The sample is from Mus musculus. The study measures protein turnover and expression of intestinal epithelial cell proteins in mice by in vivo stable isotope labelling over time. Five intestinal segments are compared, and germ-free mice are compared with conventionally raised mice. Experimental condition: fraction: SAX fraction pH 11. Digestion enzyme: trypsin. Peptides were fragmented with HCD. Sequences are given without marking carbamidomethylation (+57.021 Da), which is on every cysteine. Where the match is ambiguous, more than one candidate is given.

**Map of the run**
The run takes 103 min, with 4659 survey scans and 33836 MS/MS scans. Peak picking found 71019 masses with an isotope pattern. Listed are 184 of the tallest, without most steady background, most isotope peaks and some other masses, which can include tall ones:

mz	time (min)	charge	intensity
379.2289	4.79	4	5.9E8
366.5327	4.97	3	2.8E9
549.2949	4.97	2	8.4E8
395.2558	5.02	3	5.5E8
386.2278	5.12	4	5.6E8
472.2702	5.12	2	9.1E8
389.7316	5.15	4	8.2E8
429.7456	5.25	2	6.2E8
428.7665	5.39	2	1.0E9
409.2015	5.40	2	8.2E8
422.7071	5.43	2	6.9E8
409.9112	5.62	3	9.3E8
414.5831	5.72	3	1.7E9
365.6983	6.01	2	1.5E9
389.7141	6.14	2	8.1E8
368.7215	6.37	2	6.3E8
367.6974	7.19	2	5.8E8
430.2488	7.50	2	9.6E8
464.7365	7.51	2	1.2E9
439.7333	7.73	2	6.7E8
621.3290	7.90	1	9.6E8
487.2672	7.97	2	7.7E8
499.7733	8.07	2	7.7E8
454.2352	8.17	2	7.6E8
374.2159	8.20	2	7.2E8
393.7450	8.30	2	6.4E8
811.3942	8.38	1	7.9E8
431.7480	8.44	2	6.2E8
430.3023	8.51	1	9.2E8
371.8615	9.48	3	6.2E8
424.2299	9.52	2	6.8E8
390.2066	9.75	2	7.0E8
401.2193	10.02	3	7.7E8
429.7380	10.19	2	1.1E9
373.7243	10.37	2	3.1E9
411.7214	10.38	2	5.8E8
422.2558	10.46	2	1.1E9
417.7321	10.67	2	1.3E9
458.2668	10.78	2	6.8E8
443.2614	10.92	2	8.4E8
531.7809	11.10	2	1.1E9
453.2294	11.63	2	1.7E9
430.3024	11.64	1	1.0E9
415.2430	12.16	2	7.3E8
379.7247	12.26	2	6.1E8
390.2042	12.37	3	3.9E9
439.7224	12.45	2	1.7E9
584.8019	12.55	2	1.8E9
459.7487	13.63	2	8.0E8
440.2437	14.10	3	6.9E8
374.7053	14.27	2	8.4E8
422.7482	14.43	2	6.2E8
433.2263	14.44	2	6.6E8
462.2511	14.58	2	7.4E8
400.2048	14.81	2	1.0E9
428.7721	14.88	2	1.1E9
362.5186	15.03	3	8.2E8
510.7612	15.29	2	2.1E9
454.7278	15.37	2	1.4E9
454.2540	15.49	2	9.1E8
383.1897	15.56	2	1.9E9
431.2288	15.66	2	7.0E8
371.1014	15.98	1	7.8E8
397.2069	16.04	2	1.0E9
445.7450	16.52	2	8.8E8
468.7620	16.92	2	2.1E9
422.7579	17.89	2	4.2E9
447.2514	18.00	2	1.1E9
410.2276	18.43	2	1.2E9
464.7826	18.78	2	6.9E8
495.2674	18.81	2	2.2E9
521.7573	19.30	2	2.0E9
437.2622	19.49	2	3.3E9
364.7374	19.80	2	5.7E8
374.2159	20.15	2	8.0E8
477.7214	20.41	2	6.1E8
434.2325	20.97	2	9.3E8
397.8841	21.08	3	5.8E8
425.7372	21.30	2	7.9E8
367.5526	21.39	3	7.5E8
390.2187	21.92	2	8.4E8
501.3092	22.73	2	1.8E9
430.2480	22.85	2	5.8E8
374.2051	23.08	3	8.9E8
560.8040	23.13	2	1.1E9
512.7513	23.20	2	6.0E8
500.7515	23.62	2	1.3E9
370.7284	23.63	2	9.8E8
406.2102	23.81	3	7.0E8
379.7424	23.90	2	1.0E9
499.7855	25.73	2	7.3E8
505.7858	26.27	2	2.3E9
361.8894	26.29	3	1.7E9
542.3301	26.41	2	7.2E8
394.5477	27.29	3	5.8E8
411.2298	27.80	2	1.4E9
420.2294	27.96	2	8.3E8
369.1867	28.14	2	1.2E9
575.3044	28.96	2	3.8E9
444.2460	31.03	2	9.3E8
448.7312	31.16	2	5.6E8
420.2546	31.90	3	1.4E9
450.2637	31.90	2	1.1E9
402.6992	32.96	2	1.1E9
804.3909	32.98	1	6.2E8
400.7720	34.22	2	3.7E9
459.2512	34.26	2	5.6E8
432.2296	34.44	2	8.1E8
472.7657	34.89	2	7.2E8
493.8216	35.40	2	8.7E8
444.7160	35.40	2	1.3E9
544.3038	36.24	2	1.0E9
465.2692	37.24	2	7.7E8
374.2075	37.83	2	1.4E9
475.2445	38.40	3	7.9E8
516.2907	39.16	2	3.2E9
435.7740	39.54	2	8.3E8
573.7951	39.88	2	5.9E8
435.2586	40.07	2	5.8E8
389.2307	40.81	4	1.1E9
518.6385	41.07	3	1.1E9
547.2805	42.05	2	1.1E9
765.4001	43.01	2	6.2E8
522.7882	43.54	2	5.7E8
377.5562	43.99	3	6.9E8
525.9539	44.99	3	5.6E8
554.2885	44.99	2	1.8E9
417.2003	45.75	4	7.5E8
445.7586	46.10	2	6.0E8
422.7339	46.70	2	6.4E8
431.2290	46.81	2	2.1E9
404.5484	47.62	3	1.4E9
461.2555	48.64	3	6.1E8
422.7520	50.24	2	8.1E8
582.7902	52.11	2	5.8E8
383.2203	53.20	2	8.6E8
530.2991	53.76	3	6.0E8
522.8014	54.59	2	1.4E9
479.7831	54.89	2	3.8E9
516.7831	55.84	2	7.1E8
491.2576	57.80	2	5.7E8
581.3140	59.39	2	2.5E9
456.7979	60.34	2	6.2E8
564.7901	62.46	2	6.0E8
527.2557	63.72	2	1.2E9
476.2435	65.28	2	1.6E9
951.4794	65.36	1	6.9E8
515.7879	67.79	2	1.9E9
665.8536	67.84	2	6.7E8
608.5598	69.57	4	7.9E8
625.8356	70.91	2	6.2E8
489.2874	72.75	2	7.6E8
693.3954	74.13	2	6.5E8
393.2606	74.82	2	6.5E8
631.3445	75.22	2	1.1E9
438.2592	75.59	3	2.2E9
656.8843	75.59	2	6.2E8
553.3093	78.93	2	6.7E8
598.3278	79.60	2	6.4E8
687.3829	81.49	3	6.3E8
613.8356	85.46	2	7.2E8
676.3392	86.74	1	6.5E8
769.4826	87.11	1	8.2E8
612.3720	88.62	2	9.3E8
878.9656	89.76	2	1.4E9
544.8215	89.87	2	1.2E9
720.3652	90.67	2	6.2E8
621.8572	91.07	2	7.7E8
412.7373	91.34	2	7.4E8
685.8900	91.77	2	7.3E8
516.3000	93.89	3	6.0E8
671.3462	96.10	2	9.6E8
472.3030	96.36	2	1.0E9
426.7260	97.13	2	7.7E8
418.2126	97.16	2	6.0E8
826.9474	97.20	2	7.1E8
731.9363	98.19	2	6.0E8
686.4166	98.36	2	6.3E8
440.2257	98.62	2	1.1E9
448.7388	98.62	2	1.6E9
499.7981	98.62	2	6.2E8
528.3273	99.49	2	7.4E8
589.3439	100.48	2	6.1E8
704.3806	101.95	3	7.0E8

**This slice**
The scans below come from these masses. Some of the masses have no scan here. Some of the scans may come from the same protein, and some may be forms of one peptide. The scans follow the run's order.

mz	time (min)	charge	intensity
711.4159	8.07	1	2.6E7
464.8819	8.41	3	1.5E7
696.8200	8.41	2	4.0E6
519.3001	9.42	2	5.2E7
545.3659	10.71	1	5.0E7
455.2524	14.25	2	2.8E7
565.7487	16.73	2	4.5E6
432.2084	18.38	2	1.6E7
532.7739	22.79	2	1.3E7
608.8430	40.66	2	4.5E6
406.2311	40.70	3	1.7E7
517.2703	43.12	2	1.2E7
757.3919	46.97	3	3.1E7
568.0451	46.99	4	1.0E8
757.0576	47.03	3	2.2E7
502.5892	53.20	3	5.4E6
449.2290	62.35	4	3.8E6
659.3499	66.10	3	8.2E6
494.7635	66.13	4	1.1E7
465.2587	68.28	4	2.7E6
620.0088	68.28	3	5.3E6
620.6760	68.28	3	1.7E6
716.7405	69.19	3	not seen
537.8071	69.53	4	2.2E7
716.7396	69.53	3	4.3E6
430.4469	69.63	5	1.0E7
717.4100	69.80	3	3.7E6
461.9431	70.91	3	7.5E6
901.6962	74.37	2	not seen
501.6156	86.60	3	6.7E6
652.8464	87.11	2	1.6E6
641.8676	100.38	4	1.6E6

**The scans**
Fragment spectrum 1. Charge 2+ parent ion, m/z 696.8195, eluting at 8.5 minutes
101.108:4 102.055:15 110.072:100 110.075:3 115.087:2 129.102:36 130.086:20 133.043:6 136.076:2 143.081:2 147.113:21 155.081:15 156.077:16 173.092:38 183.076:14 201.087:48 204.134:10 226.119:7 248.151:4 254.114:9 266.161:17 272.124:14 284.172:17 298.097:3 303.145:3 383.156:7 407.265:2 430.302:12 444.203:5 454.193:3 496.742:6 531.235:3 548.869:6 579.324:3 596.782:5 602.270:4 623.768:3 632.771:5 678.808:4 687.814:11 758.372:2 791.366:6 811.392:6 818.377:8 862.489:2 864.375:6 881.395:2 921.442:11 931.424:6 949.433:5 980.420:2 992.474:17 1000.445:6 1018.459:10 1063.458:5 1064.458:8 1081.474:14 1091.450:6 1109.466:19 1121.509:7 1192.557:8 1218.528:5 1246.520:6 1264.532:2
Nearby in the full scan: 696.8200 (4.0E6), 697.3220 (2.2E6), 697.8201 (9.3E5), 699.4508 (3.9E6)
Assigned peaks: 101.108: Imm-K, 102.055: a1, 110.072: Imm-H, 115.087: internal AA-CO, 129.102: y1-H2O, 130.086: y1-NH3, 133.043: Imm-C(cam), 136.076: Imm-Y, 143.081: internal AA, 147.113: y1, 173.092: a2, 183.076: b2-H2O, 201.087: b2, 254.114: b3-H2O, 266.161: y2-H2O, 272.124: b3, 284.172: y2, 298.097: internal CH, 383.156: b4-H2O, 444.203: y3, 454.193: b5-H2O, 496.742: y8^2+, 531.235: y4, 596.782: y10^2+, 602.270: y5, 623.768: b11^2+, 687.814: parent-H2O^2+, 758.372: y6, 791.366: b7, 921.442: y7, 931.424: b9-H2O, 949.433: b9, 992.474: y8, 1081.474: a10, 1091.450: b10-H2O, 1109.466: b10, 1121.509: y9, 1192.557: y10, 1218.528: a11, 1246.520: b11
Call: EAAEAYRASCHK
Chance of being right: 0.99
Source protein: N-alpha-acetyltransferase 15, NatA auxiliary subunit (Naa15, Q80UM3)

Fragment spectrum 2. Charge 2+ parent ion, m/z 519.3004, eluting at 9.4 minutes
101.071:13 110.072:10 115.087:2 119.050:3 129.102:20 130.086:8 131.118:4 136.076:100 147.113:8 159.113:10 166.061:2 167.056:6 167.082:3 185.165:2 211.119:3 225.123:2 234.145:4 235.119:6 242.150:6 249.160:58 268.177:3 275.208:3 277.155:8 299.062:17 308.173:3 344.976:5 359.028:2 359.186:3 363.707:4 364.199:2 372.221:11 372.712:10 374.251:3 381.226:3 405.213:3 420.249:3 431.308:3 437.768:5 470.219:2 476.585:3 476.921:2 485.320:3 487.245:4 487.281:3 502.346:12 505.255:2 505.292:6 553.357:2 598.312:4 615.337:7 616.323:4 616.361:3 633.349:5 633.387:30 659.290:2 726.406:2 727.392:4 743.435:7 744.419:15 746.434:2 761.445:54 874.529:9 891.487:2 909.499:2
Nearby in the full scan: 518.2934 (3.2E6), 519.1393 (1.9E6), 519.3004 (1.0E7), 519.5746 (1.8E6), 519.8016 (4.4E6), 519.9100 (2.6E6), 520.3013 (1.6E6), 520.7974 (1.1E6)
Assigned peaks: 101.071: Imm-Q, 129.102: y1-H2O, 130.086: y1-NH3, 136.076: Imm-Y, 147.113: y1, 242.150: internal LQ, 249.160: a2, 275.208: y2, 277.155: b2, 359.186: internal MAR, 372.712: y6-NH3^2+, 381.226: y6^2+, 405.213: b3, 431.308: y3, 437.768: y7^2+, 485.320: y4-NH3, 487.245: internal QMAR, 487.281: internal MARK, 502.346: y4, 616.361: y5-NH3, 633.387: y5, 744.419: y6-NH3, 761.445: y6, 874.529: y7, 891.487: b7
Call: YLQMARKK
Chance of being right: 0.99
Source protein: Clathrin heavy chain 1 (Cltc, Q68FD5)

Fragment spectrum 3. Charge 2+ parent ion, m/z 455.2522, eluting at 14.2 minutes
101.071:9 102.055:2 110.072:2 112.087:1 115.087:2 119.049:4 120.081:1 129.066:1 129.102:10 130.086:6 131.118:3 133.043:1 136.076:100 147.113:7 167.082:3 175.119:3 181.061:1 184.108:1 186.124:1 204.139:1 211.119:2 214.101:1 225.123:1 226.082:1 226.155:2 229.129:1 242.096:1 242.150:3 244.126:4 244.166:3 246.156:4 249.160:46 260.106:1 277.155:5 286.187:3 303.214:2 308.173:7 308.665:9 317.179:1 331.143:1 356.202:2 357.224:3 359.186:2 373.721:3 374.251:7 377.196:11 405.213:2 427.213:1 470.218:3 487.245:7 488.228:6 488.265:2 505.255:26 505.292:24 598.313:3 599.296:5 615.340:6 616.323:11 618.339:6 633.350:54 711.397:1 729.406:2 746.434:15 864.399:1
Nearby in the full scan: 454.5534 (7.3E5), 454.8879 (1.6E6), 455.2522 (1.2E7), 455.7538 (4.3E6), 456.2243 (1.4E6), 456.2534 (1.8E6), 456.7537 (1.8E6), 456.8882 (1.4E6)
Against scan 2, this peptide measures about 128.10 Da lighter. The peaks in common include scan 2's b2, b3 and y1. Moved by the same mass, divided by the ion's charge: that scan's y3 to 303.214 (y2 here), y4 to 374.251 (y3 here), y5 to 505.292 (y4 here), y6 to 633.350 (y5 here), y6^2+ to 317.179 (y5^2+ here).
Assigned peaks: 101.071: Imm-Q, 112.087: Imm-R-NH3, 129.102: y1-H2O, 130.086: y1-NH3, 136.076: Imm-Y, 147.113: y1, 242.150: internal LQ, 249.160: a2, 260.106: internal QM, 277.155: b2, 286.187: y2-NH3, 303.214: y2, 308.665: y5-NH3^2+, 317.179: y5^2+, 331.143: internal QMA, 357.224: y3-NH3, 359.186: internal MAR, 373.721: y6^2+, 374.251: y3, 405.213: b3, 487.245: internal QMAR, 488.265: y4-NH3, 505.292: y4, 616.323: y5-NH3, 633.350: y5, 729.406: y6-NH3, 746.434: y6
Call: YLQMARK
Chance of being right: 0.99
Source protein: Clathrin heavy chain 1 (Cltc, Q68FD5)

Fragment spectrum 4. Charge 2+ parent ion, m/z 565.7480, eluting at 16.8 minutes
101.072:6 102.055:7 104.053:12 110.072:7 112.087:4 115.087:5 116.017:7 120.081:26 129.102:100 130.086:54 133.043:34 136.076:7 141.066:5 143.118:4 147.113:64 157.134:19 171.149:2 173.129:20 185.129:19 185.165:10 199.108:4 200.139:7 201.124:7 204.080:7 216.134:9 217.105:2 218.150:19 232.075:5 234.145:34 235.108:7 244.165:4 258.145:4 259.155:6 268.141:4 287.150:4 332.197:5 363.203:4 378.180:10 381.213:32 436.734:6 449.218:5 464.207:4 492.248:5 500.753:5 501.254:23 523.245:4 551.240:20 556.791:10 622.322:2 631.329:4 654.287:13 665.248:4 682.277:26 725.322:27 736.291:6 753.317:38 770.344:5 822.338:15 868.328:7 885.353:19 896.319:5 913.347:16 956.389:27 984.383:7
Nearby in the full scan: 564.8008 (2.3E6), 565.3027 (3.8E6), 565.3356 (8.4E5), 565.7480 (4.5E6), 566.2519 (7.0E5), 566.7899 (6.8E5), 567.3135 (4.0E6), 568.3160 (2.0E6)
Assigned peaks: 104.053: Imm-M, 112.087: Imm-R-NH3, 120.081: Imm-F, 129.102: y1-H2O, 130.086: y1-NH3, 133.043: Imm-C(cam), 147.113: y1, 200.139: y2-H2O, 201.124: y2-NH3, 218.150: y2, 287.150: b2-NH3, 378.180: y3, 449.218: y4, 464.207: b3, 523.245: a4, 551.240: b4, 654.287: a5, 665.248: b5-NH3, 682.277: b5, 725.322: a6, 736.291: b6-NH3, 753.317: b6, 885.353: a7, 896.319: b7-NH3, 913.347: b7, 956.389: a8, 984.383: b8
Call: RFCSMACAK
Chance of being right: 0.99
Source protein: Polyhomeotic-like protein 2 (Phc2, Q9QWH1)

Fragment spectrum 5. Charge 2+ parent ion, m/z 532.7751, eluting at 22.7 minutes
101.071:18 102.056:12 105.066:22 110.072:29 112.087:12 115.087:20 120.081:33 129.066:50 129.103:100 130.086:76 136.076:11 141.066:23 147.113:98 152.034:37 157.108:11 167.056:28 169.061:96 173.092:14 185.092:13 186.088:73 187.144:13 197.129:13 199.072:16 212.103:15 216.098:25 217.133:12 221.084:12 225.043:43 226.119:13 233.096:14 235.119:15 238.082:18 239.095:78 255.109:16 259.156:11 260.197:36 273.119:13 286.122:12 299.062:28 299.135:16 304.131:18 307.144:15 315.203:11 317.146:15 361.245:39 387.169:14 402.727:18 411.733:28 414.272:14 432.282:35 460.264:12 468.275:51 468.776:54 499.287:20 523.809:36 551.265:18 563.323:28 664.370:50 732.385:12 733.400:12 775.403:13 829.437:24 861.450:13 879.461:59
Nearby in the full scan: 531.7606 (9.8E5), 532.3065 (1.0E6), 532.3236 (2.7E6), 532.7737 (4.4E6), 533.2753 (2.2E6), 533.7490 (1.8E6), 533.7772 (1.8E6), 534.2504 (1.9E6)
Assigned peaks: 101.071: Imm-Q, 129.103: y1-H2O, 130.086: y1-NH3, 147.113: y1, 169.061: b2-NH3, 186.088: b2, 255.109: b3-H2O, 260.197: y2, 273.119: b3, 286.122: internal TMA-H2O, 299.135: internal SQT-H2O, 304.131: internal TMA, 317.146: internal SQT, 361.245: y3, 414.272: y4-H2O, 432.282: y4, 563.323: y5, 664.370: y6, 775.403: y7-NH3, 861.450: y8-H2O, 879.461: y8
Call: GQSQTMATLK
Chance of being right: 0.99
Source protein: Protein canopy homolog 4 (Cnpy4, Q8BQ47)

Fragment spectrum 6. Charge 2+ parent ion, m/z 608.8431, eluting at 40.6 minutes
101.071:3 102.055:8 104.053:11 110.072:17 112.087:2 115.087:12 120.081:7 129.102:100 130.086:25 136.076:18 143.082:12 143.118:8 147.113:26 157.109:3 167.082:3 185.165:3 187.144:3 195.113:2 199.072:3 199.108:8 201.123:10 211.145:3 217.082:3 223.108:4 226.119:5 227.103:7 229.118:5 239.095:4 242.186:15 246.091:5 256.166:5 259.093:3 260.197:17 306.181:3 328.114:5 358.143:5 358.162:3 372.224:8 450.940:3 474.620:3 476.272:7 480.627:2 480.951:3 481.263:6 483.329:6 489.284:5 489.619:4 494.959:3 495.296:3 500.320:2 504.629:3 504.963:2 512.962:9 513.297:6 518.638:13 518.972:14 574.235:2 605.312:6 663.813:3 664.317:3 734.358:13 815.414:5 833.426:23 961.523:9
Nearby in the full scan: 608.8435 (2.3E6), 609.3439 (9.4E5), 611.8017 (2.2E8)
Assigned peaks: 102.055: Imm-E, 115.087: a2, 129.102: y1-H2O, 130.086: y1-NH3, 143.082: b2, 147.113: y1, 242.186: y2-H2O, 256.166: b3, 260.197: y2, 358.162: internal VEE, 476.272: y4, 481.263: y8^2+, 483.329: b5, 605.312: y5, 734.358: y6, 815.414: y7-H2O, 833.426: y7, 961.523: y8
Call: AALKVEESELK
Chance of being right: 0.99
Source protein: Ferroportin (Slc40a1, Q9JHI9)

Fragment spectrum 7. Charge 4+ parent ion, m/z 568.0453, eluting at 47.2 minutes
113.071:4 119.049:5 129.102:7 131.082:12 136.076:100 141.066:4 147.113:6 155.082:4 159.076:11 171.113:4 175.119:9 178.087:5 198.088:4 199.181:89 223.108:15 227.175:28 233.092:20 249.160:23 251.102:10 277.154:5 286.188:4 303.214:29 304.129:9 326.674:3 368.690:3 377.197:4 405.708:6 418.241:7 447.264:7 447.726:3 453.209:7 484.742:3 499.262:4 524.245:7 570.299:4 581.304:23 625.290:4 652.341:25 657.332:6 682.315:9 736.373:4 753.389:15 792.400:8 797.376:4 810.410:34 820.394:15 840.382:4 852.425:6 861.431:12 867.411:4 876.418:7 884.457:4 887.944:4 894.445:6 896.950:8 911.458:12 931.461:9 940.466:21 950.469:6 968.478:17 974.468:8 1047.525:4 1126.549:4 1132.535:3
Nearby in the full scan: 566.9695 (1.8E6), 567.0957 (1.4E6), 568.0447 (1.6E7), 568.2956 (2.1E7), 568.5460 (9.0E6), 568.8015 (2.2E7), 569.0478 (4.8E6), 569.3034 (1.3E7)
Assigned peaks: 129.102: y1-H2O, 131.082: internal SA-CO, 136.076: Imm-Y, 141.066: internal SA-H2O, 147.113: y1, 155.082: internal GP, 159.076: internal SA, 199.181: a2, 223.108: internal YS-CO, 227.175: b2, 233.092: internal YS-H2O, 249.160: internal LY-CO, 251.102: internal YS, 277.154: internal LY, 286.188: y2-NH3, 303.214: y2, 326.674: y5^2+, 377.197: y6^2+, 405.708: y7^2+, 418.241: y3, 484.742: y9^2+, 499.262: internal PRSTG, 581.304: y4, 652.341: y5, 753.389: y6, 792.400: y7-H2O, 810.410: y7, 852.425: y17-H2O^2+, 861.431: y17^2+, 887.944: y18-H2O^2+, 896.950: y18^2+, 911.458: y8, 931.461: y19-H2O^2+, 940.466: y19^2+, 950.469: y9-H2O, 968.478: y9, 1126.549: y11
Call: ILYSAPRSTGPGTGTGTAYDRK
Chance of being right: 0.99
Source protein: Claudin-3 (Cldn3, Q9Z0G9)

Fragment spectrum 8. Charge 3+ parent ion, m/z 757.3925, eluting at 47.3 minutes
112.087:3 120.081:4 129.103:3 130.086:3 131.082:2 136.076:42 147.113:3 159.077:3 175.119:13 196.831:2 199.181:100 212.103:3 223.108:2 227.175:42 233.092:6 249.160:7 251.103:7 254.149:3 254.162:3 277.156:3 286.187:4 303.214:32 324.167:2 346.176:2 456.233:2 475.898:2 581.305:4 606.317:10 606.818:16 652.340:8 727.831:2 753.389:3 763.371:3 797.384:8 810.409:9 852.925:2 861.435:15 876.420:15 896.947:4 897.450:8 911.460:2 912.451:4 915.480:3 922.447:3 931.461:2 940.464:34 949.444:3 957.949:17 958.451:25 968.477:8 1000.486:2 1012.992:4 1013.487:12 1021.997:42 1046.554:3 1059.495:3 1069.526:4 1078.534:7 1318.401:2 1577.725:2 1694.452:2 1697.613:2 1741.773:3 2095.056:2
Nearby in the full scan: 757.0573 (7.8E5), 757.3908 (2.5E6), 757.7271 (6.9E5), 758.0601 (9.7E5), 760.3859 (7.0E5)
Assigned peaks: 112.087: Imm-R-NH3, 129.103: y1-H2O, 130.086: y1-NH3, 131.082: internal SA-CO, 136.076: Imm-Y, 147.113: y1, 159.077: internal SA, 199.181: a2, 212.103: internal GPG, 223.108: internal YS-CO, 227.175: b2, 233.092: internal YS-H2O, 249.160: internal LY-CO, 251.103: internal YS, 254.162: internal PR, 277.156: internal LY, 286.187: y2-NH3, 303.214: y2, 456.233: y8^2+, 581.305: y4, 652.340: y5, 753.389: y6, 810.409: y7, 852.925: y17-NH3^2+, 861.435: y17^2+, 896.947: y18^2+, 897.450: y18^2+ M+1, 911.460: y8, 931.461: y19-H2O^2+, 940.464: y19^2+, 968.477: y9, 1012.992: y20-H2O^2+, 1013.487: y20-NH3^2+, 1021.997: y20^2+, 1046.554: b10, 1069.526: y10, 1078.534: y21^2+
Call: ILYSAPRSTGPGTGTGTAYDRK picked at isotope +1
Chance of being right: 0.99
Source protein: Claudin-3 (Cldn3, Q9Z0G9)

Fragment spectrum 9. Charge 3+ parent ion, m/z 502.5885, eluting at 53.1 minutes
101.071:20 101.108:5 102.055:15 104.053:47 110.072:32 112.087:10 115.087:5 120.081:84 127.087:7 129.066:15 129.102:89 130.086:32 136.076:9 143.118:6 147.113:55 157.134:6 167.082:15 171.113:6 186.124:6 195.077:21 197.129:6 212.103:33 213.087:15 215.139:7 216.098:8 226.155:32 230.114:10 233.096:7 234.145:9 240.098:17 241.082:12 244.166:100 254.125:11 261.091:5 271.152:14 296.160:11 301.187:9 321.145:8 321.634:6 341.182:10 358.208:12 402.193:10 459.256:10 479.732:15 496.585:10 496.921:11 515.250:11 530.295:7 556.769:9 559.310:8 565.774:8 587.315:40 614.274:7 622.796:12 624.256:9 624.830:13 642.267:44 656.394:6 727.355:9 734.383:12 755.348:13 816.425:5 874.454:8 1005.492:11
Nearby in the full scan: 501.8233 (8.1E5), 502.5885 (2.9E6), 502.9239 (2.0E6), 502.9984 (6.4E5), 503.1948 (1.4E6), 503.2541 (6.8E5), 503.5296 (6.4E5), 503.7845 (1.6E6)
Assigned peaks: 101.071: a1, 101.108: Imm-K, 102.055: Imm-E, 104.053: Imm-M, 112.087: Imm-R-NH3, 120.081: Imm-F, 129.066: internal GA, 129.102: y1-H2O, 130.086: y1-NH3, 147.113: y1, 212.103: internal NP, 216.098: internal TN, 226.155: y2-H2O, 230.114: a2, 233.096: internal EM-CO, 240.098: b2-H2O, 241.082: b2-NH3, 244.166: y2, 261.091: internal EM, 271.152: internal NR, 321.145: b5-H2O^2+, 321.634: b5-NH3^2+, 341.182: y3-NH3, 358.208: y3, 402.193: internal MNR, 459.256: y4, 479.732: b8-H2O^2+, 496.585: parent-H2O^3+, 496.921: parent-H2O^3+ M+1, 515.250: b9-H2O^2+, 530.295: y5, 559.310: y10^2+, 565.774: b10-H2O^2+, 587.315: y6, 622.796: b11-H2O^2+, 624.830: y11^2+, 642.267: b5-NH3, 734.383: y7, 755.348: b6-NH3
Call: QEMNRLFGATNPK
Chance of being right: 0.99
Source protein: N-alpha-acetyltransferase 15, NatA auxiliary subunit (Naa15, Q80UM3)

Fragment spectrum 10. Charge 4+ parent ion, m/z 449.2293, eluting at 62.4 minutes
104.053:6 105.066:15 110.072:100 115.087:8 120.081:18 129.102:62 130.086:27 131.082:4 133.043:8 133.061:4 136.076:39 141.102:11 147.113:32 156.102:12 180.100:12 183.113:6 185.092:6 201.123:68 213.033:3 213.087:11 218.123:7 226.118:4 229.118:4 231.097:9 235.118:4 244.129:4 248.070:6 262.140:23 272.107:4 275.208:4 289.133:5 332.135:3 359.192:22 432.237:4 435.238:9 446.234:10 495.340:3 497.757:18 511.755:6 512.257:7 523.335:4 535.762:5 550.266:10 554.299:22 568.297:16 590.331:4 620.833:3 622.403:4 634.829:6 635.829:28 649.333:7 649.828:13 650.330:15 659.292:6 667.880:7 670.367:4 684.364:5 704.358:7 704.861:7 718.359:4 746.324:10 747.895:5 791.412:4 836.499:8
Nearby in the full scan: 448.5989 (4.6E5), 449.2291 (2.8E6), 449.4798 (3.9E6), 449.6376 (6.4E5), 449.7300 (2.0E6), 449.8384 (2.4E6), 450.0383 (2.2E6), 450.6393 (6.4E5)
Assigned peaks: 104.053: Imm-M, 110.072: Imm-H, 115.087: a2, 129.102: y1-H2O, 130.086: y1-NH3, 133.043: Imm-C(cam), 136.076: Imm-Y, 147.113: y1, 180.100: y3^2+, 244.129: y2-H2O, 262.140: y2, 359.192: y3, 446.234: b7^2+, 511.755: b8^2+, 512.257: b8^2+ M+1, 568.297: b9^2+, 649.828: b10^2+, 650.330: b10^2+ M+1, 718.359: b11^2+
Call: AAYRRLCMLYHPDK
Chance of being right: 0.99
Source protein: DnaJ homolog subfamily C member 11 (Dnajc11, Q5U458)

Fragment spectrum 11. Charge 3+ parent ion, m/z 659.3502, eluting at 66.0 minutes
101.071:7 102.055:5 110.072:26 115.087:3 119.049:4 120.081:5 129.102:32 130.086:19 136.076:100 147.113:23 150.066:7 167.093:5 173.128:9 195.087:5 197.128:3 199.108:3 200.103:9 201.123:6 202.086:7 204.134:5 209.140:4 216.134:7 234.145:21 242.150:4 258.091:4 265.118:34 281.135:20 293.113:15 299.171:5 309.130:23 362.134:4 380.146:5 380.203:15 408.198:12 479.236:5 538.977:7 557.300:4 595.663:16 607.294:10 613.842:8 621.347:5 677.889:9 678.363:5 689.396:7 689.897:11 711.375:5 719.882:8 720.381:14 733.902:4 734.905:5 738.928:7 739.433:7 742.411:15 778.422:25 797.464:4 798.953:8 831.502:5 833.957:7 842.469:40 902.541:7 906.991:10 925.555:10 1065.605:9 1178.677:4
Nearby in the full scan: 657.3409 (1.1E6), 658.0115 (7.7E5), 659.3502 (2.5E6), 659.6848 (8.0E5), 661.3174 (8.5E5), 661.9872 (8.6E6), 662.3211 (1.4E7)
Assigned peaks: 101.071: Imm-Q, 102.055: Imm-E, 129.102: y1-H2O, 130.086: y1-NH3, 136.076: Imm-Y, 147.113: y1, 173.128: internal SL-CO, 197.128: internal PV, 201.123: internal SL, 242.150: internal LQ, 265.118: a2, 293.113: b2, 362.134: b3-H2O, 380.146: b3, 621.347: y10^2+, 677.889: y11^2+, 733.902: y12-NH3^2+, 742.411: y12^2+, 798.953: y13^2+, 833.957: y14-NH3^2+, 842.469: y14^2+, 906.991: y15^2+, 925.555: y8
Call: YESLELCRPVLQQGRK
Chance of being right: 0.99
Source protein: Clathrin heavy chain 1 (Cltc, Q68FD5)

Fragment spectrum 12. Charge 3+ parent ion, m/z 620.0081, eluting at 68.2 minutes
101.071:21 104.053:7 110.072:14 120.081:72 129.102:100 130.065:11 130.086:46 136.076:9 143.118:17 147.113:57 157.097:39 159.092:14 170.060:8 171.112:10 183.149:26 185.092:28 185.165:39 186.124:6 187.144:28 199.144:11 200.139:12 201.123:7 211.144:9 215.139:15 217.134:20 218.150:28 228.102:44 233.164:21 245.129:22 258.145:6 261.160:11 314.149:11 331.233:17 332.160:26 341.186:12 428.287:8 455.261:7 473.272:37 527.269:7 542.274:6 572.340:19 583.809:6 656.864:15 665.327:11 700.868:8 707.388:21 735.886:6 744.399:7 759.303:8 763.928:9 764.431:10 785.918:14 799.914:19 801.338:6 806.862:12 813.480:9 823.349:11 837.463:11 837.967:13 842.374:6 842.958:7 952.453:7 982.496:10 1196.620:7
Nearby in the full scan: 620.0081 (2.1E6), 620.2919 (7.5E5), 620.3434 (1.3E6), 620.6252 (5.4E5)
Assigned peaks: 120.081: Imm-F, 129.102: y1-H2O, 130.086: y1-NH3, 147.113: y1, 157.097: a2, 185.092: b2, 200.139: y2-H2O, 201.123: y2-NH3, 218.150: y2, 314.149: b3-H2O, 331.233: y3, 332.160: b3, 656.864: y12^2+, 707.388: y13^2+, 763.928: y14^2+, 764.431: y14^2+ M+1, 837.463: y15^2+, 837.967: y15^2+ M+1
Call: SPFITPIGRKDEADLAK
Chance of being right: 0.90
Source protein: ATP-dependent RNA helicase DHX29 (Dhx29, Q6PGC1)

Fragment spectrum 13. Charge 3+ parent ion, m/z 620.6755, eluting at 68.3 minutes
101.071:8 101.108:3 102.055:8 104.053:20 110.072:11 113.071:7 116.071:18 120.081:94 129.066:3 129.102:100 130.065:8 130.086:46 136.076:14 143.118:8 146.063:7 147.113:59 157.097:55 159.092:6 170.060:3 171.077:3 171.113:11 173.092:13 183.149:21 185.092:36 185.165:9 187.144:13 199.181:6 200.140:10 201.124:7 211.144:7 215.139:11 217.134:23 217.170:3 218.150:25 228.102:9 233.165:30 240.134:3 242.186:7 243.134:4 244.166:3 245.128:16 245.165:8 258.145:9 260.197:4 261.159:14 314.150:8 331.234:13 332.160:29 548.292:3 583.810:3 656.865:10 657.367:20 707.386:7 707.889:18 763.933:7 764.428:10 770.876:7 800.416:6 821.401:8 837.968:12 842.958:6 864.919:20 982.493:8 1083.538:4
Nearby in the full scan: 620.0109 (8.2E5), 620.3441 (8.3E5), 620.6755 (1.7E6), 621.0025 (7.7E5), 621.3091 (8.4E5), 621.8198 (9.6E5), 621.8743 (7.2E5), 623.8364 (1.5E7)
Assigned peaks: 101.108: Imm-K, 102.055: Imm-E, 120.081: Imm-F, 129.102: y1-H2O, 130.086: y1-NH3, 143.118: internal IG-CO, 147.113: y1, 157.097: a2, 171.113: internal IG, 183.149: internal PI-CO, 185.092: b2, 187.144: internal IT-CO, 200.140: y2-H2O, 201.124: y2-NH3, 211.144: internal PI, 215.139: internal IT, 217.134: internal PF-CO, 218.150: y2, 233.165: internal FI-CO, 245.128: internal PF, 261.159: internal FI, 314.150: b3-H2O, 331.234: y3, 332.160: b3, 656.865: y12^2+, 657.367: y12^2+ M+1, 707.386: y13^2+, 707.889: y13^2+ M+1, 763.933: y14^2+, 764.428: y14^2+ M+1
Call: SPFITPIGRKDEADLAK picked at isotope +2
Chance of being right: 0.90
Source protein: ATP-dependent RNA helicase DHX29 (Dhx29, Q6PGC1)

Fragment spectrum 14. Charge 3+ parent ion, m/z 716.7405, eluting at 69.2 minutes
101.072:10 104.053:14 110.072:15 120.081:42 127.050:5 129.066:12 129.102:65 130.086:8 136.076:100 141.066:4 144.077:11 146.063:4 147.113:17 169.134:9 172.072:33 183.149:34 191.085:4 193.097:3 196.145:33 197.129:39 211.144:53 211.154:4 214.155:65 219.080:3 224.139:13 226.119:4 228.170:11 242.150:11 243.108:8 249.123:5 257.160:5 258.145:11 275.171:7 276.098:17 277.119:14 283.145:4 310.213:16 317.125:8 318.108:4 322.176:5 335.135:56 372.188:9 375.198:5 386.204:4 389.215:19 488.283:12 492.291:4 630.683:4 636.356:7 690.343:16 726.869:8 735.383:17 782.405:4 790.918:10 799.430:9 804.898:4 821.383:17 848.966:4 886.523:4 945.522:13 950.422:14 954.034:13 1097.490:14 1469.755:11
Assigned peaks: 101.072: a1, 110.072: Imm-H, 129.102: y1-H2O, 130.086: y1-NH3, 136.076: Imm-Y, 147.113: y1, 214.155: a2, 224.139: b2-H2O, 242.150: b2, 310.213: internal PLV, 322.176: b3-NH3, 375.198: y3, 636.356: y16^3+, 726.869: y12-NH3^2+, 735.383: y12^2+, 790.918: y13-NH3^2+, 799.430: y13^2+, 848.966: y14^2+, 945.522: y16-NH3^2+, 954.034: y16^2+, 1469.755: y12
Call: QLPLVKPYLRSVQNHNNK
Chance of being right: 0.90
Source protein: Clathrin heavy chain 1 (Cltc, Q68FD5)
Probably mixed in: NGYFEMSDVNQK, 2+, precursor 716.32. Ions: 172.072: b2, 275.171: y2, 335.135: b3, 389.215: y3, 488.283: y4, 690.343: y6, 821.383: y7, 950.422: y8, 1097.490: y9

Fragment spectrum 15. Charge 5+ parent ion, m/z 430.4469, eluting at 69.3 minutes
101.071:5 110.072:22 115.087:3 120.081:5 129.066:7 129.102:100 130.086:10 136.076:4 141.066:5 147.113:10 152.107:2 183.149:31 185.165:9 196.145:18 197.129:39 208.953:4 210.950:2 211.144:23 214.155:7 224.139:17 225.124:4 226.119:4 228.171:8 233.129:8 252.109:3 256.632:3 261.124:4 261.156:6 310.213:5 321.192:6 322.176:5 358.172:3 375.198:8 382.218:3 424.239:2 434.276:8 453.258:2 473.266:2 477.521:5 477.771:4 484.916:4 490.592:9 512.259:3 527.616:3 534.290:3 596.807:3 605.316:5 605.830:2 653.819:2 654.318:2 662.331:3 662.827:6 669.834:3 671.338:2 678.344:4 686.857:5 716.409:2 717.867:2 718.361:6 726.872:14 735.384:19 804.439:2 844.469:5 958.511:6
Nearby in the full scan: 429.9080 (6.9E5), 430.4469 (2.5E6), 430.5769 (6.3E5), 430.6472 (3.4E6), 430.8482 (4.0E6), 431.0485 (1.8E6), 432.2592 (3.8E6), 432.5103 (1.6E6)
The same neutral mass as scan 14, in a different charge state and at about the same time. Shared peaks include scan 14's y1, y3 and y12^2+.
Assigned peaks: 101.071: a1, 110.072: Imm-H, 129.102: y1-H2O, 130.086: y1-NH3, 136.076: Imm-Y, 147.113: y1, 214.155: a2, 224.139: b2-H2O, 225.124: b2-NH3, 256.632: y4^2+, 261.156: y2, 310.213: internal PLV, 321.192: b3-H2O, 322.176: b3-NH3, 358.172: y3-NH3, 375.198: y3, 382.218: y16^5+, 434.276: b4-H2O, 490.592: y12^3+, 512.259: y4, 596.807: y10-NH3^2+, 678.344: y11-NH3^2+, 686.857: y11^2+, 716.409: internal PYLRSV, 726.872: y12-NH3^2+, 735.384: y12^2+
Call: QLPLVKPYLRSVQNHNNK
Chance of being right: 0.90
Source protein: Clathrin heavy chain 1 (Cltc, Q68FD5)

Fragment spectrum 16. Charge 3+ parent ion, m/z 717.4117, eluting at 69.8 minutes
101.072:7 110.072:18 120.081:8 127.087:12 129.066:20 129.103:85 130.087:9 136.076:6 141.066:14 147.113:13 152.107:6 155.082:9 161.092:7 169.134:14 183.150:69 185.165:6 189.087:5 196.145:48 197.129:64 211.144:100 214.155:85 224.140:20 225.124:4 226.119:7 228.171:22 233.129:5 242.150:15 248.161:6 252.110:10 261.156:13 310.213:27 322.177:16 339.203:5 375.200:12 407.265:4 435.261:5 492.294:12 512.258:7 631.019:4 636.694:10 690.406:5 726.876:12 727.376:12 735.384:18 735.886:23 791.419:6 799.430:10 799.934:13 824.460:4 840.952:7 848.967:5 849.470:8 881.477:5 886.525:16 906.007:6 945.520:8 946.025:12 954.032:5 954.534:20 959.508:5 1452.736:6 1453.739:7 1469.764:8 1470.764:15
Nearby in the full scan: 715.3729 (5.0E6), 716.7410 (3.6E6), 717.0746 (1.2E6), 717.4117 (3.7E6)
Assigned peaks: 101.072: a1, 110.072: Imm-H, 129.103: y1-H2O, 130.087: y1-NH3, 136.076: Imm-Y, 147.113: y1, 214.155: a2, 224.140: b2-H2O, 225.124: b2-NH3, 242.150: b2, 261.156: y2, 310.213: internal PLV, 322.177: b3-NH3, 339.203: b3, 375.200: y3, 435.261: b4-NH3, 512.258: y4, 726.876: y12-NH3^2+, 727.376: y12-NH3^2+ M+1, 735.384: y12^2+, 735.886: y12^2+ M+1, 799.430: y13^2+, 799.934: y13^2+ M+1, 848.967: y14^2+, 849.470: y14^2+ M+1, 945.520: y16-NH3^2+, 946.025: y16-NH3^2+ M+1, 954.032: y16^2+, 954.534: y16^2+ M+1, 1452.736: y12-NH3, 1453.739: y12-NH3 M+1, 1469.764: y12, 1470.764: y12 M+1
Call: QLPLVKPYLRSVQNHNNK picked at isotope +2
Chance of being right: 0.98
Source protein: Clathrin heavy chain 1 (Cltc, Q68FD5)

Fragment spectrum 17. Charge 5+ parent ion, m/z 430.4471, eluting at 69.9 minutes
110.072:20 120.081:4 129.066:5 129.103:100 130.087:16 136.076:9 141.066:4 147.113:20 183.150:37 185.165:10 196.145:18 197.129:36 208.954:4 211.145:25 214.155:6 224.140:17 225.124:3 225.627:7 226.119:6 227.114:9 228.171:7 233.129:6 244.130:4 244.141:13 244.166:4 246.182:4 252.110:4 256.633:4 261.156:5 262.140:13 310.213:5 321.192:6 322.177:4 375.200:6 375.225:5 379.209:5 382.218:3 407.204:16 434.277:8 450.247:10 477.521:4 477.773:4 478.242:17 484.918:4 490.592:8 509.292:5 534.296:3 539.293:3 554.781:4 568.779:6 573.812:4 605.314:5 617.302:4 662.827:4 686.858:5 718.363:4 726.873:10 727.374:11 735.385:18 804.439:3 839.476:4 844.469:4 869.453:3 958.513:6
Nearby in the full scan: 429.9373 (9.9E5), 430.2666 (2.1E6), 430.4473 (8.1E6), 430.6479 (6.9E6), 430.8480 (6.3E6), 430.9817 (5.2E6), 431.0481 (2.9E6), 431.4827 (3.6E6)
Same neutral mass as scan 14, at another charge. The peaks in common include scan 14's y1, y3 and y12^2+.
Assigned peaks: 110.072: Imm-H, 129.103: y1-H2O, 130.087: y1-NH3, 136.076: Imm-Y, 147.113: y1, 214.155: a2, 224.140: b2-H2O, 225.124: b2-NH3, 244.130: y2-NH3, 256.633: y4^2+, 261.156: y2, 310.213: internal PLV, 321.192: b3-H2O, 322.177: b3-NH3, 375.200: y3, 382.218: y16^5+, 434.277: b4-H2O, 490.592: y12^3+, 686.858: y11^2+, 726.873: y12-NH3^2+, 727.374: y12-NH3^2+ M+1, 735.385: y12^2+
Call: QLPLVKPYLRSVQNHNNK
Chance of being right: 0.90
Source protein: Clathrin heavy chain 1 (Cltc, Q68FD5)

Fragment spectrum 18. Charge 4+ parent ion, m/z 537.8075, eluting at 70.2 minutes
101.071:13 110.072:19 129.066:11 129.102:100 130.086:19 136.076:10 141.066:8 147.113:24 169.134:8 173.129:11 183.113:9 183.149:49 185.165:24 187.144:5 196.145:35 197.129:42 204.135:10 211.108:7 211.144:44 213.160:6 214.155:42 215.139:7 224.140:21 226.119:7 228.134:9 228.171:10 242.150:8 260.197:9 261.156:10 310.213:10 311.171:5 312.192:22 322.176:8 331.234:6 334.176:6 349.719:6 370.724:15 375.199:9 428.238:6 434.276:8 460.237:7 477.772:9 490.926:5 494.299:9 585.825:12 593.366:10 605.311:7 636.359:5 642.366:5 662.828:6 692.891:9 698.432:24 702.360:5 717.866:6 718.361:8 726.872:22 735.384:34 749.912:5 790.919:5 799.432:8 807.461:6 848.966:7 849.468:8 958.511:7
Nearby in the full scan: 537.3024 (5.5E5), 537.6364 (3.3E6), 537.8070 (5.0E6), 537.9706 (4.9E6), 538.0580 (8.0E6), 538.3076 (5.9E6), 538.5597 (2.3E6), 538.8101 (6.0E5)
Same neutral mass as scan 14, at another charge. The peaks in common include scan 14's b2, y1, y3, y12^2+, y13^2+, y14^2+ and y16^3+.
Assigned peaks: 101.071: a1, 110.072: Imm-H, 129.102: y1-H2O, 130.086: y1-NH3, 136.076: Imm-Y, 147.113: y1, 214.155: a2, 224.140: b2-H2O, 242.150: b2, 261.156: y2, 310.213: internal PLV, 322.176: b3-NH3, 375.199: y3, 434.276: b4-H2O, 636.359: y16^3+, 726.872: y12-NH3^2+, 735.384: y12^2+, 790.919: y13-NH3^2+, 799.432: y13^2+, 848.966: y14^2+, 849.468: y14^2+ M+1
Call: QLPLVKPYLRSVQNHNNK
Chance of being right: 0.90
Source protein: Clathrin heavy chain 1 (Cltc, Q68FD5)

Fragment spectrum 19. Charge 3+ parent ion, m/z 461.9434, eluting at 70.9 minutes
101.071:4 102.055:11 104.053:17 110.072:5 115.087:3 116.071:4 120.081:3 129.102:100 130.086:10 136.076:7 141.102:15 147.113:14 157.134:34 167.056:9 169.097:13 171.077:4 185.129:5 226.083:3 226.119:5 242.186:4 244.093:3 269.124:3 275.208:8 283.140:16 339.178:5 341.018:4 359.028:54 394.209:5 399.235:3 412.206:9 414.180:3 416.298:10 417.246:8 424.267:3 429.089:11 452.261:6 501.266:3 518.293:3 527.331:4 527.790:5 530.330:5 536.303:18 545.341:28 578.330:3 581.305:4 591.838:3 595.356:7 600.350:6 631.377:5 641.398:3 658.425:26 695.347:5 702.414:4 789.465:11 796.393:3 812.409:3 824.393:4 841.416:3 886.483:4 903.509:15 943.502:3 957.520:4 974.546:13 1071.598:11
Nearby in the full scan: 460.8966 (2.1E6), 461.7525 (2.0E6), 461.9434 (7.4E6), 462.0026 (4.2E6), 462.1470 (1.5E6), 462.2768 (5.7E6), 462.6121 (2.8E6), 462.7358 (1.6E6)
Assigned peaks: 102.055: Imm-E, 104.053: Imm-M, 129.102: y1-H2O, 130.086: y1-NH3, 141.102: internal PA-CO, 147.113: y1, 157.134: a2, 169.097: internal PA, 185.129: b2, 242.186: y2-H2O, 283.140: internal PAN, 399.235: internal LER, 414.180: internal PANM, 416.298: y3, 452.261: y7^2+, 527.331: y4-H2O, 527.790: y9-NH3^2+, 536.303: y9^2+, 545.341: y4, 578.330: b6-NH3, 591.838: y10-NH3^2+, 595.356: b6, 600.350: y10^2+, 641.398: y5-NH3, 658.425: y5, 789.465: y6, 886.483: y7-NH3, 903.509: y7, 957.520: y8-NH3, 974.546: y8, 1071.598: y9
Call: ALKPANMLERLK
Chance of being right: 0.99
Source protein: N-alpha-acetyltransferase 15, NatA auxiliary subunit (Naa15, Q80UM3)
Probably mixed in: QARLENELSTALQDKK, 4+, precursor 461.75. Ions: 275.208: y2, 518.293: y4, 631.377: y5, 702.414: y6, 841.416: b7

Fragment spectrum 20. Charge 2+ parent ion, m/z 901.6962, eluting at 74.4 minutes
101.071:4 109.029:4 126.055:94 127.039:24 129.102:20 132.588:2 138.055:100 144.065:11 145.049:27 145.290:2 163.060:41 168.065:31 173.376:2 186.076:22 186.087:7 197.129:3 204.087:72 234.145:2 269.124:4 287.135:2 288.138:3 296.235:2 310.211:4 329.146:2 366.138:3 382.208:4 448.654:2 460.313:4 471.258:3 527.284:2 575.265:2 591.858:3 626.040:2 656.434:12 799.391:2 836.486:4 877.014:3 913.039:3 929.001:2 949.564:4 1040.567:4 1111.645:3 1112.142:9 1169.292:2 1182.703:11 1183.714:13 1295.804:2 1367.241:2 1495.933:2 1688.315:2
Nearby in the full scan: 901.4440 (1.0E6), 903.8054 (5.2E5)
Assigned peaks: none made
Call: no confident match

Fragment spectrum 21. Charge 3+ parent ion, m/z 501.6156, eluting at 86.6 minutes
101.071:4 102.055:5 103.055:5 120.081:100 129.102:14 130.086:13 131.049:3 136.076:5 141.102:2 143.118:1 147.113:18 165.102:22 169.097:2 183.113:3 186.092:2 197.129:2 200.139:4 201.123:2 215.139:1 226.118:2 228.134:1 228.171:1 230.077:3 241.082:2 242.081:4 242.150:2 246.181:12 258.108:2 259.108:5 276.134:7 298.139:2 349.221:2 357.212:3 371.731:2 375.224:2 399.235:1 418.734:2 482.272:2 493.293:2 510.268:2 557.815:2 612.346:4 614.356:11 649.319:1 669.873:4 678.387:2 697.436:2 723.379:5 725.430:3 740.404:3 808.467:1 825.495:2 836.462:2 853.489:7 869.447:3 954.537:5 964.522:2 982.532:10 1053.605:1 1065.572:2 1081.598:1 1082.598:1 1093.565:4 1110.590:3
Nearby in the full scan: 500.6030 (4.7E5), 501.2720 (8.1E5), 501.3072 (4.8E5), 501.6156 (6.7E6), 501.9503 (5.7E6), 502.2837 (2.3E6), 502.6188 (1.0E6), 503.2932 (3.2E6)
Assigned peaks: 101.071: Imm-Q, 102.055: Imm-E, 120.081: Imm-F, 129.102: y1-H2O, 130.086: y1-NH3, 147.113: y1, 200.139: internal NL-CO, 228.134: internal NL, 228.171: y2-H2O, 242.150: internal QL, 246.181: y2, 258.108: internal QE, 259.108: b2-NH3, 276.134: b2, 357.212: y3-H2O, 375.224: y3, 399.235: internal LER, 493.293: y8^2+, 557.815: y9^2+, 614.356: y10^2+, 678.387: y11^2+
Call: FQLERVNLQEVK
Chance of being right: 0.99
Source protein: WD repeat-containing protein 11 (Wdr11, Q8K1X1)

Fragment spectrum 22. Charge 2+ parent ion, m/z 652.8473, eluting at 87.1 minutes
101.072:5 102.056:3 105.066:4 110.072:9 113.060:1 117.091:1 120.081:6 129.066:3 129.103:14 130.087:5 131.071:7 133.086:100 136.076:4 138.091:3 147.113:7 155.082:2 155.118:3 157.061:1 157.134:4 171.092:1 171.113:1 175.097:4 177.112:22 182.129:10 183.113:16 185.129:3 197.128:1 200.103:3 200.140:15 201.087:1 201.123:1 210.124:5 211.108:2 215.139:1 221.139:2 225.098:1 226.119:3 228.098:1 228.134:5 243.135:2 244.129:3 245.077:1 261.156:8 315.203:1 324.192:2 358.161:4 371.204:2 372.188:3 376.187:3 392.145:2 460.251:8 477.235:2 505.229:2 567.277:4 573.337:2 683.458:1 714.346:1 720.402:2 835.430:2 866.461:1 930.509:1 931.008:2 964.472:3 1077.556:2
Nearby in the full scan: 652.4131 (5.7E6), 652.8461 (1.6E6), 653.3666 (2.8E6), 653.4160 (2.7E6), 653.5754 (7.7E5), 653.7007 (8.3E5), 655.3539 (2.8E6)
Assigned peaks: 101.072: a1, 102.056: Imm-E, 120.081: Imm-F, 129.103: y1-H2O, 130.087: y1-NH3, 147.113: y1, 200.140: a2, 210.124: b2-H2O, 211.108: b2-NH3, 228.134: b2, 244.129: y2-NH3, 261.156: y2, 324.192: b3-NH3, 358.161: internal IED, 371.204: y3-H2O, 372.188: y3-NH3, 376.187: internal DFI, 392.145: internal EDF, 460.251: y4, 505.229: internal IEDF, 567.277: b5-H2O, 573.337: y5, 714.346: b6-H2O, 720.402: y6, 835.430: y7, 964.472: y8, 1077.556: y9
Call: QVIEDFIAQNK
Chance of being right: 0.99
Source protein: DnaJ homolog subfamily C member 16 (Dnajc16, Q80TN4)

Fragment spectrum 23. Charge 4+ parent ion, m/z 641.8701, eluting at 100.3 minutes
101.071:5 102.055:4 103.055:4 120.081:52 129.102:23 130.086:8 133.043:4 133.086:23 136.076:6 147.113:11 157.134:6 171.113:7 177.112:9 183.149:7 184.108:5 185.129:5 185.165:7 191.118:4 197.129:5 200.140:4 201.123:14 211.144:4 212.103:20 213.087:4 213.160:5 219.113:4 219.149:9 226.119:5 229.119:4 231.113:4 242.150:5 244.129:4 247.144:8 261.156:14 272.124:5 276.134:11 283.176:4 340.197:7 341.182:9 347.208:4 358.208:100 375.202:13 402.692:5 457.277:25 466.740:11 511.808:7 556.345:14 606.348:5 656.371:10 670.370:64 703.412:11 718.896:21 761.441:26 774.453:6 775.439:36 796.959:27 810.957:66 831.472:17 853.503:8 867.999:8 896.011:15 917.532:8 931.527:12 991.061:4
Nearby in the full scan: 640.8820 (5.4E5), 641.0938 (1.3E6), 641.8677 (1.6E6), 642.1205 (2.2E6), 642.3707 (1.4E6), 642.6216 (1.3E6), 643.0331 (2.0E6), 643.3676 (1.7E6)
Assigned peaks: 102.055: Imm-E, 120.081: Imm-F, 129.102: y1-H2O, 130.086: y1-NH3, 147.113: y1, 157.134: internal LA-CO, 171.113: internal LG, 183.149: internal PL-CO, 184.108: internal PN-CO, 185.129: internal LA, 185.165: a2, 191.118: internal AF-CO, 197.129: internal VP, 211.144: internal PL, 212.103: internal PN, 213.160: b2, 219.113: internal AF, 219.149: internal FV-CO, 242.150: internal ALG, 244.129: y2-NH3, 247.144: internal FV, 261.156: y2, 276.134: internal GAF, 340.197: y3-H2O, 341.182: y3-NH3, 358.208: y3, 375.202: internal GAFV, 457.277: y4, 511.808: b9^2+, 556.345: y5, 670.370: b12^2+, 703.412: y6, 718.896: b13^2+, 774.453: y7, 775.439: b14^2+, 810.957: b15^2+, 831.472: y8, 896.011: b17^2+, 931.527: b18^2+
Call: VILARRSPESTEPLALGAFVVPNK
Chance of being right: 0.99
Source protein: Nuclease EXOG, mitochondrial (Exog, Q8C163)

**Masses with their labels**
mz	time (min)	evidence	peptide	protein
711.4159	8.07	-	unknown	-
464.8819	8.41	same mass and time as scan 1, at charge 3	EAAEAYRASCHK	Naa15
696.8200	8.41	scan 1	EAAEAYRASCHK	Naa15
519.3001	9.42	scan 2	YLQMARKK	Cltc
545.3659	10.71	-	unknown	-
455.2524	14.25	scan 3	YLQMARK	Cltc
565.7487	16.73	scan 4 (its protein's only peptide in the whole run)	RFCSMACAK	Phc2 (rests on one peptide)
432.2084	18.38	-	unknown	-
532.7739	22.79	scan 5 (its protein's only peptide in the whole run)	GQSQTMATLK	Cnpy4 (rests on one peptide)
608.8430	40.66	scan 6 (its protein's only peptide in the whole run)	AALKVEESELK	Slc40a1 (rests on one peptide)
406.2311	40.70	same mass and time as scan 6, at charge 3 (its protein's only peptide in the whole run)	AALKVEESELK	Slc40a1 (rests on one peptide)
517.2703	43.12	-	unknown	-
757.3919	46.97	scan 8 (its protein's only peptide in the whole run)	ILYSAPRSTGPGTGTGTAYDRK picked at isotope +1	Cldn3 (rests on one peptide)
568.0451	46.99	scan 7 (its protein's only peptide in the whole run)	ILYSAPRSTGPGTGTGTAYDRK	Cldn3 (rests on one peptide)
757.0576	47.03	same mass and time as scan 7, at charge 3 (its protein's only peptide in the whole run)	ILYSAPRSTGPGTGTGTAYDRK	Cldn3 (rests on one peptide)
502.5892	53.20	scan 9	QEMNRLFGATNPK	Naa15
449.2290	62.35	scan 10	AAYRRLCMLYHPDK	Dnajc11
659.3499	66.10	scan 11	YESLELCRPVLQQGRK	Cltc
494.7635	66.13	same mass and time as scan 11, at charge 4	YESLELCRPVLQQGRK	Cltc
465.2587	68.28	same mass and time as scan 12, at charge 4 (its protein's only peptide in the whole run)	SPFITPIGRKDEADLAK	Dhx29 (rests on one peptide)
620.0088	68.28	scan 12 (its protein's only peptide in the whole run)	SPFITPIGRKDEADLAK	Dhx29 (rests on one peptide)
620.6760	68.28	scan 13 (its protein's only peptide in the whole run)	SPFITPIGRKDEADLAK picked at isotope +2	Dhx29 (rests on one peptide)
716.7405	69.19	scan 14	QLPLVKPYLRSVQNHNNK	Cltc
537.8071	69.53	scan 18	QLPLVKPYLRSVQNHNNK	Cltc
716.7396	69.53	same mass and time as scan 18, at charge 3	QLPLVKPYLRSVQNHNNK	Cltc
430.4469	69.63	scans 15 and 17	QLPLVKPYLRSVQNHNNK	Cltc
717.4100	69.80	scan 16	QLPLVKPYLRSVQNHNNK picked at isotope +2	Cltc
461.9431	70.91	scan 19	ALKPANMLERLK	Naa15
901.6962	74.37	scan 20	unknown	-
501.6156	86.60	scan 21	FQLERVNLQEVK	Wdr11
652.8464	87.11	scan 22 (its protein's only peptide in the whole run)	QVIEDFIAQNK	Dnajc16 (rests on one peptide)
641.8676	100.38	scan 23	VILARRSPESTEPLALGAFVVPNK	Exog

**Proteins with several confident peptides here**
- Scans 1, 9 and 19: 3 peptides of N-alpha-acetyltransferase 15, NatA auxiliary subunit (Naa15, Q80UM3). These scans cover residues 267-278, 735-747 and 818-829 of its 865 residues.
- Scans 2, 3, 11, 14, 15, 16, 17 and 18: 4 peptides of Clathrin heavy chain 1 (Cltc, Q68FD5). These scans cover residues 430-445, 1156-1163 and 1444-1461 of its 1675 residues.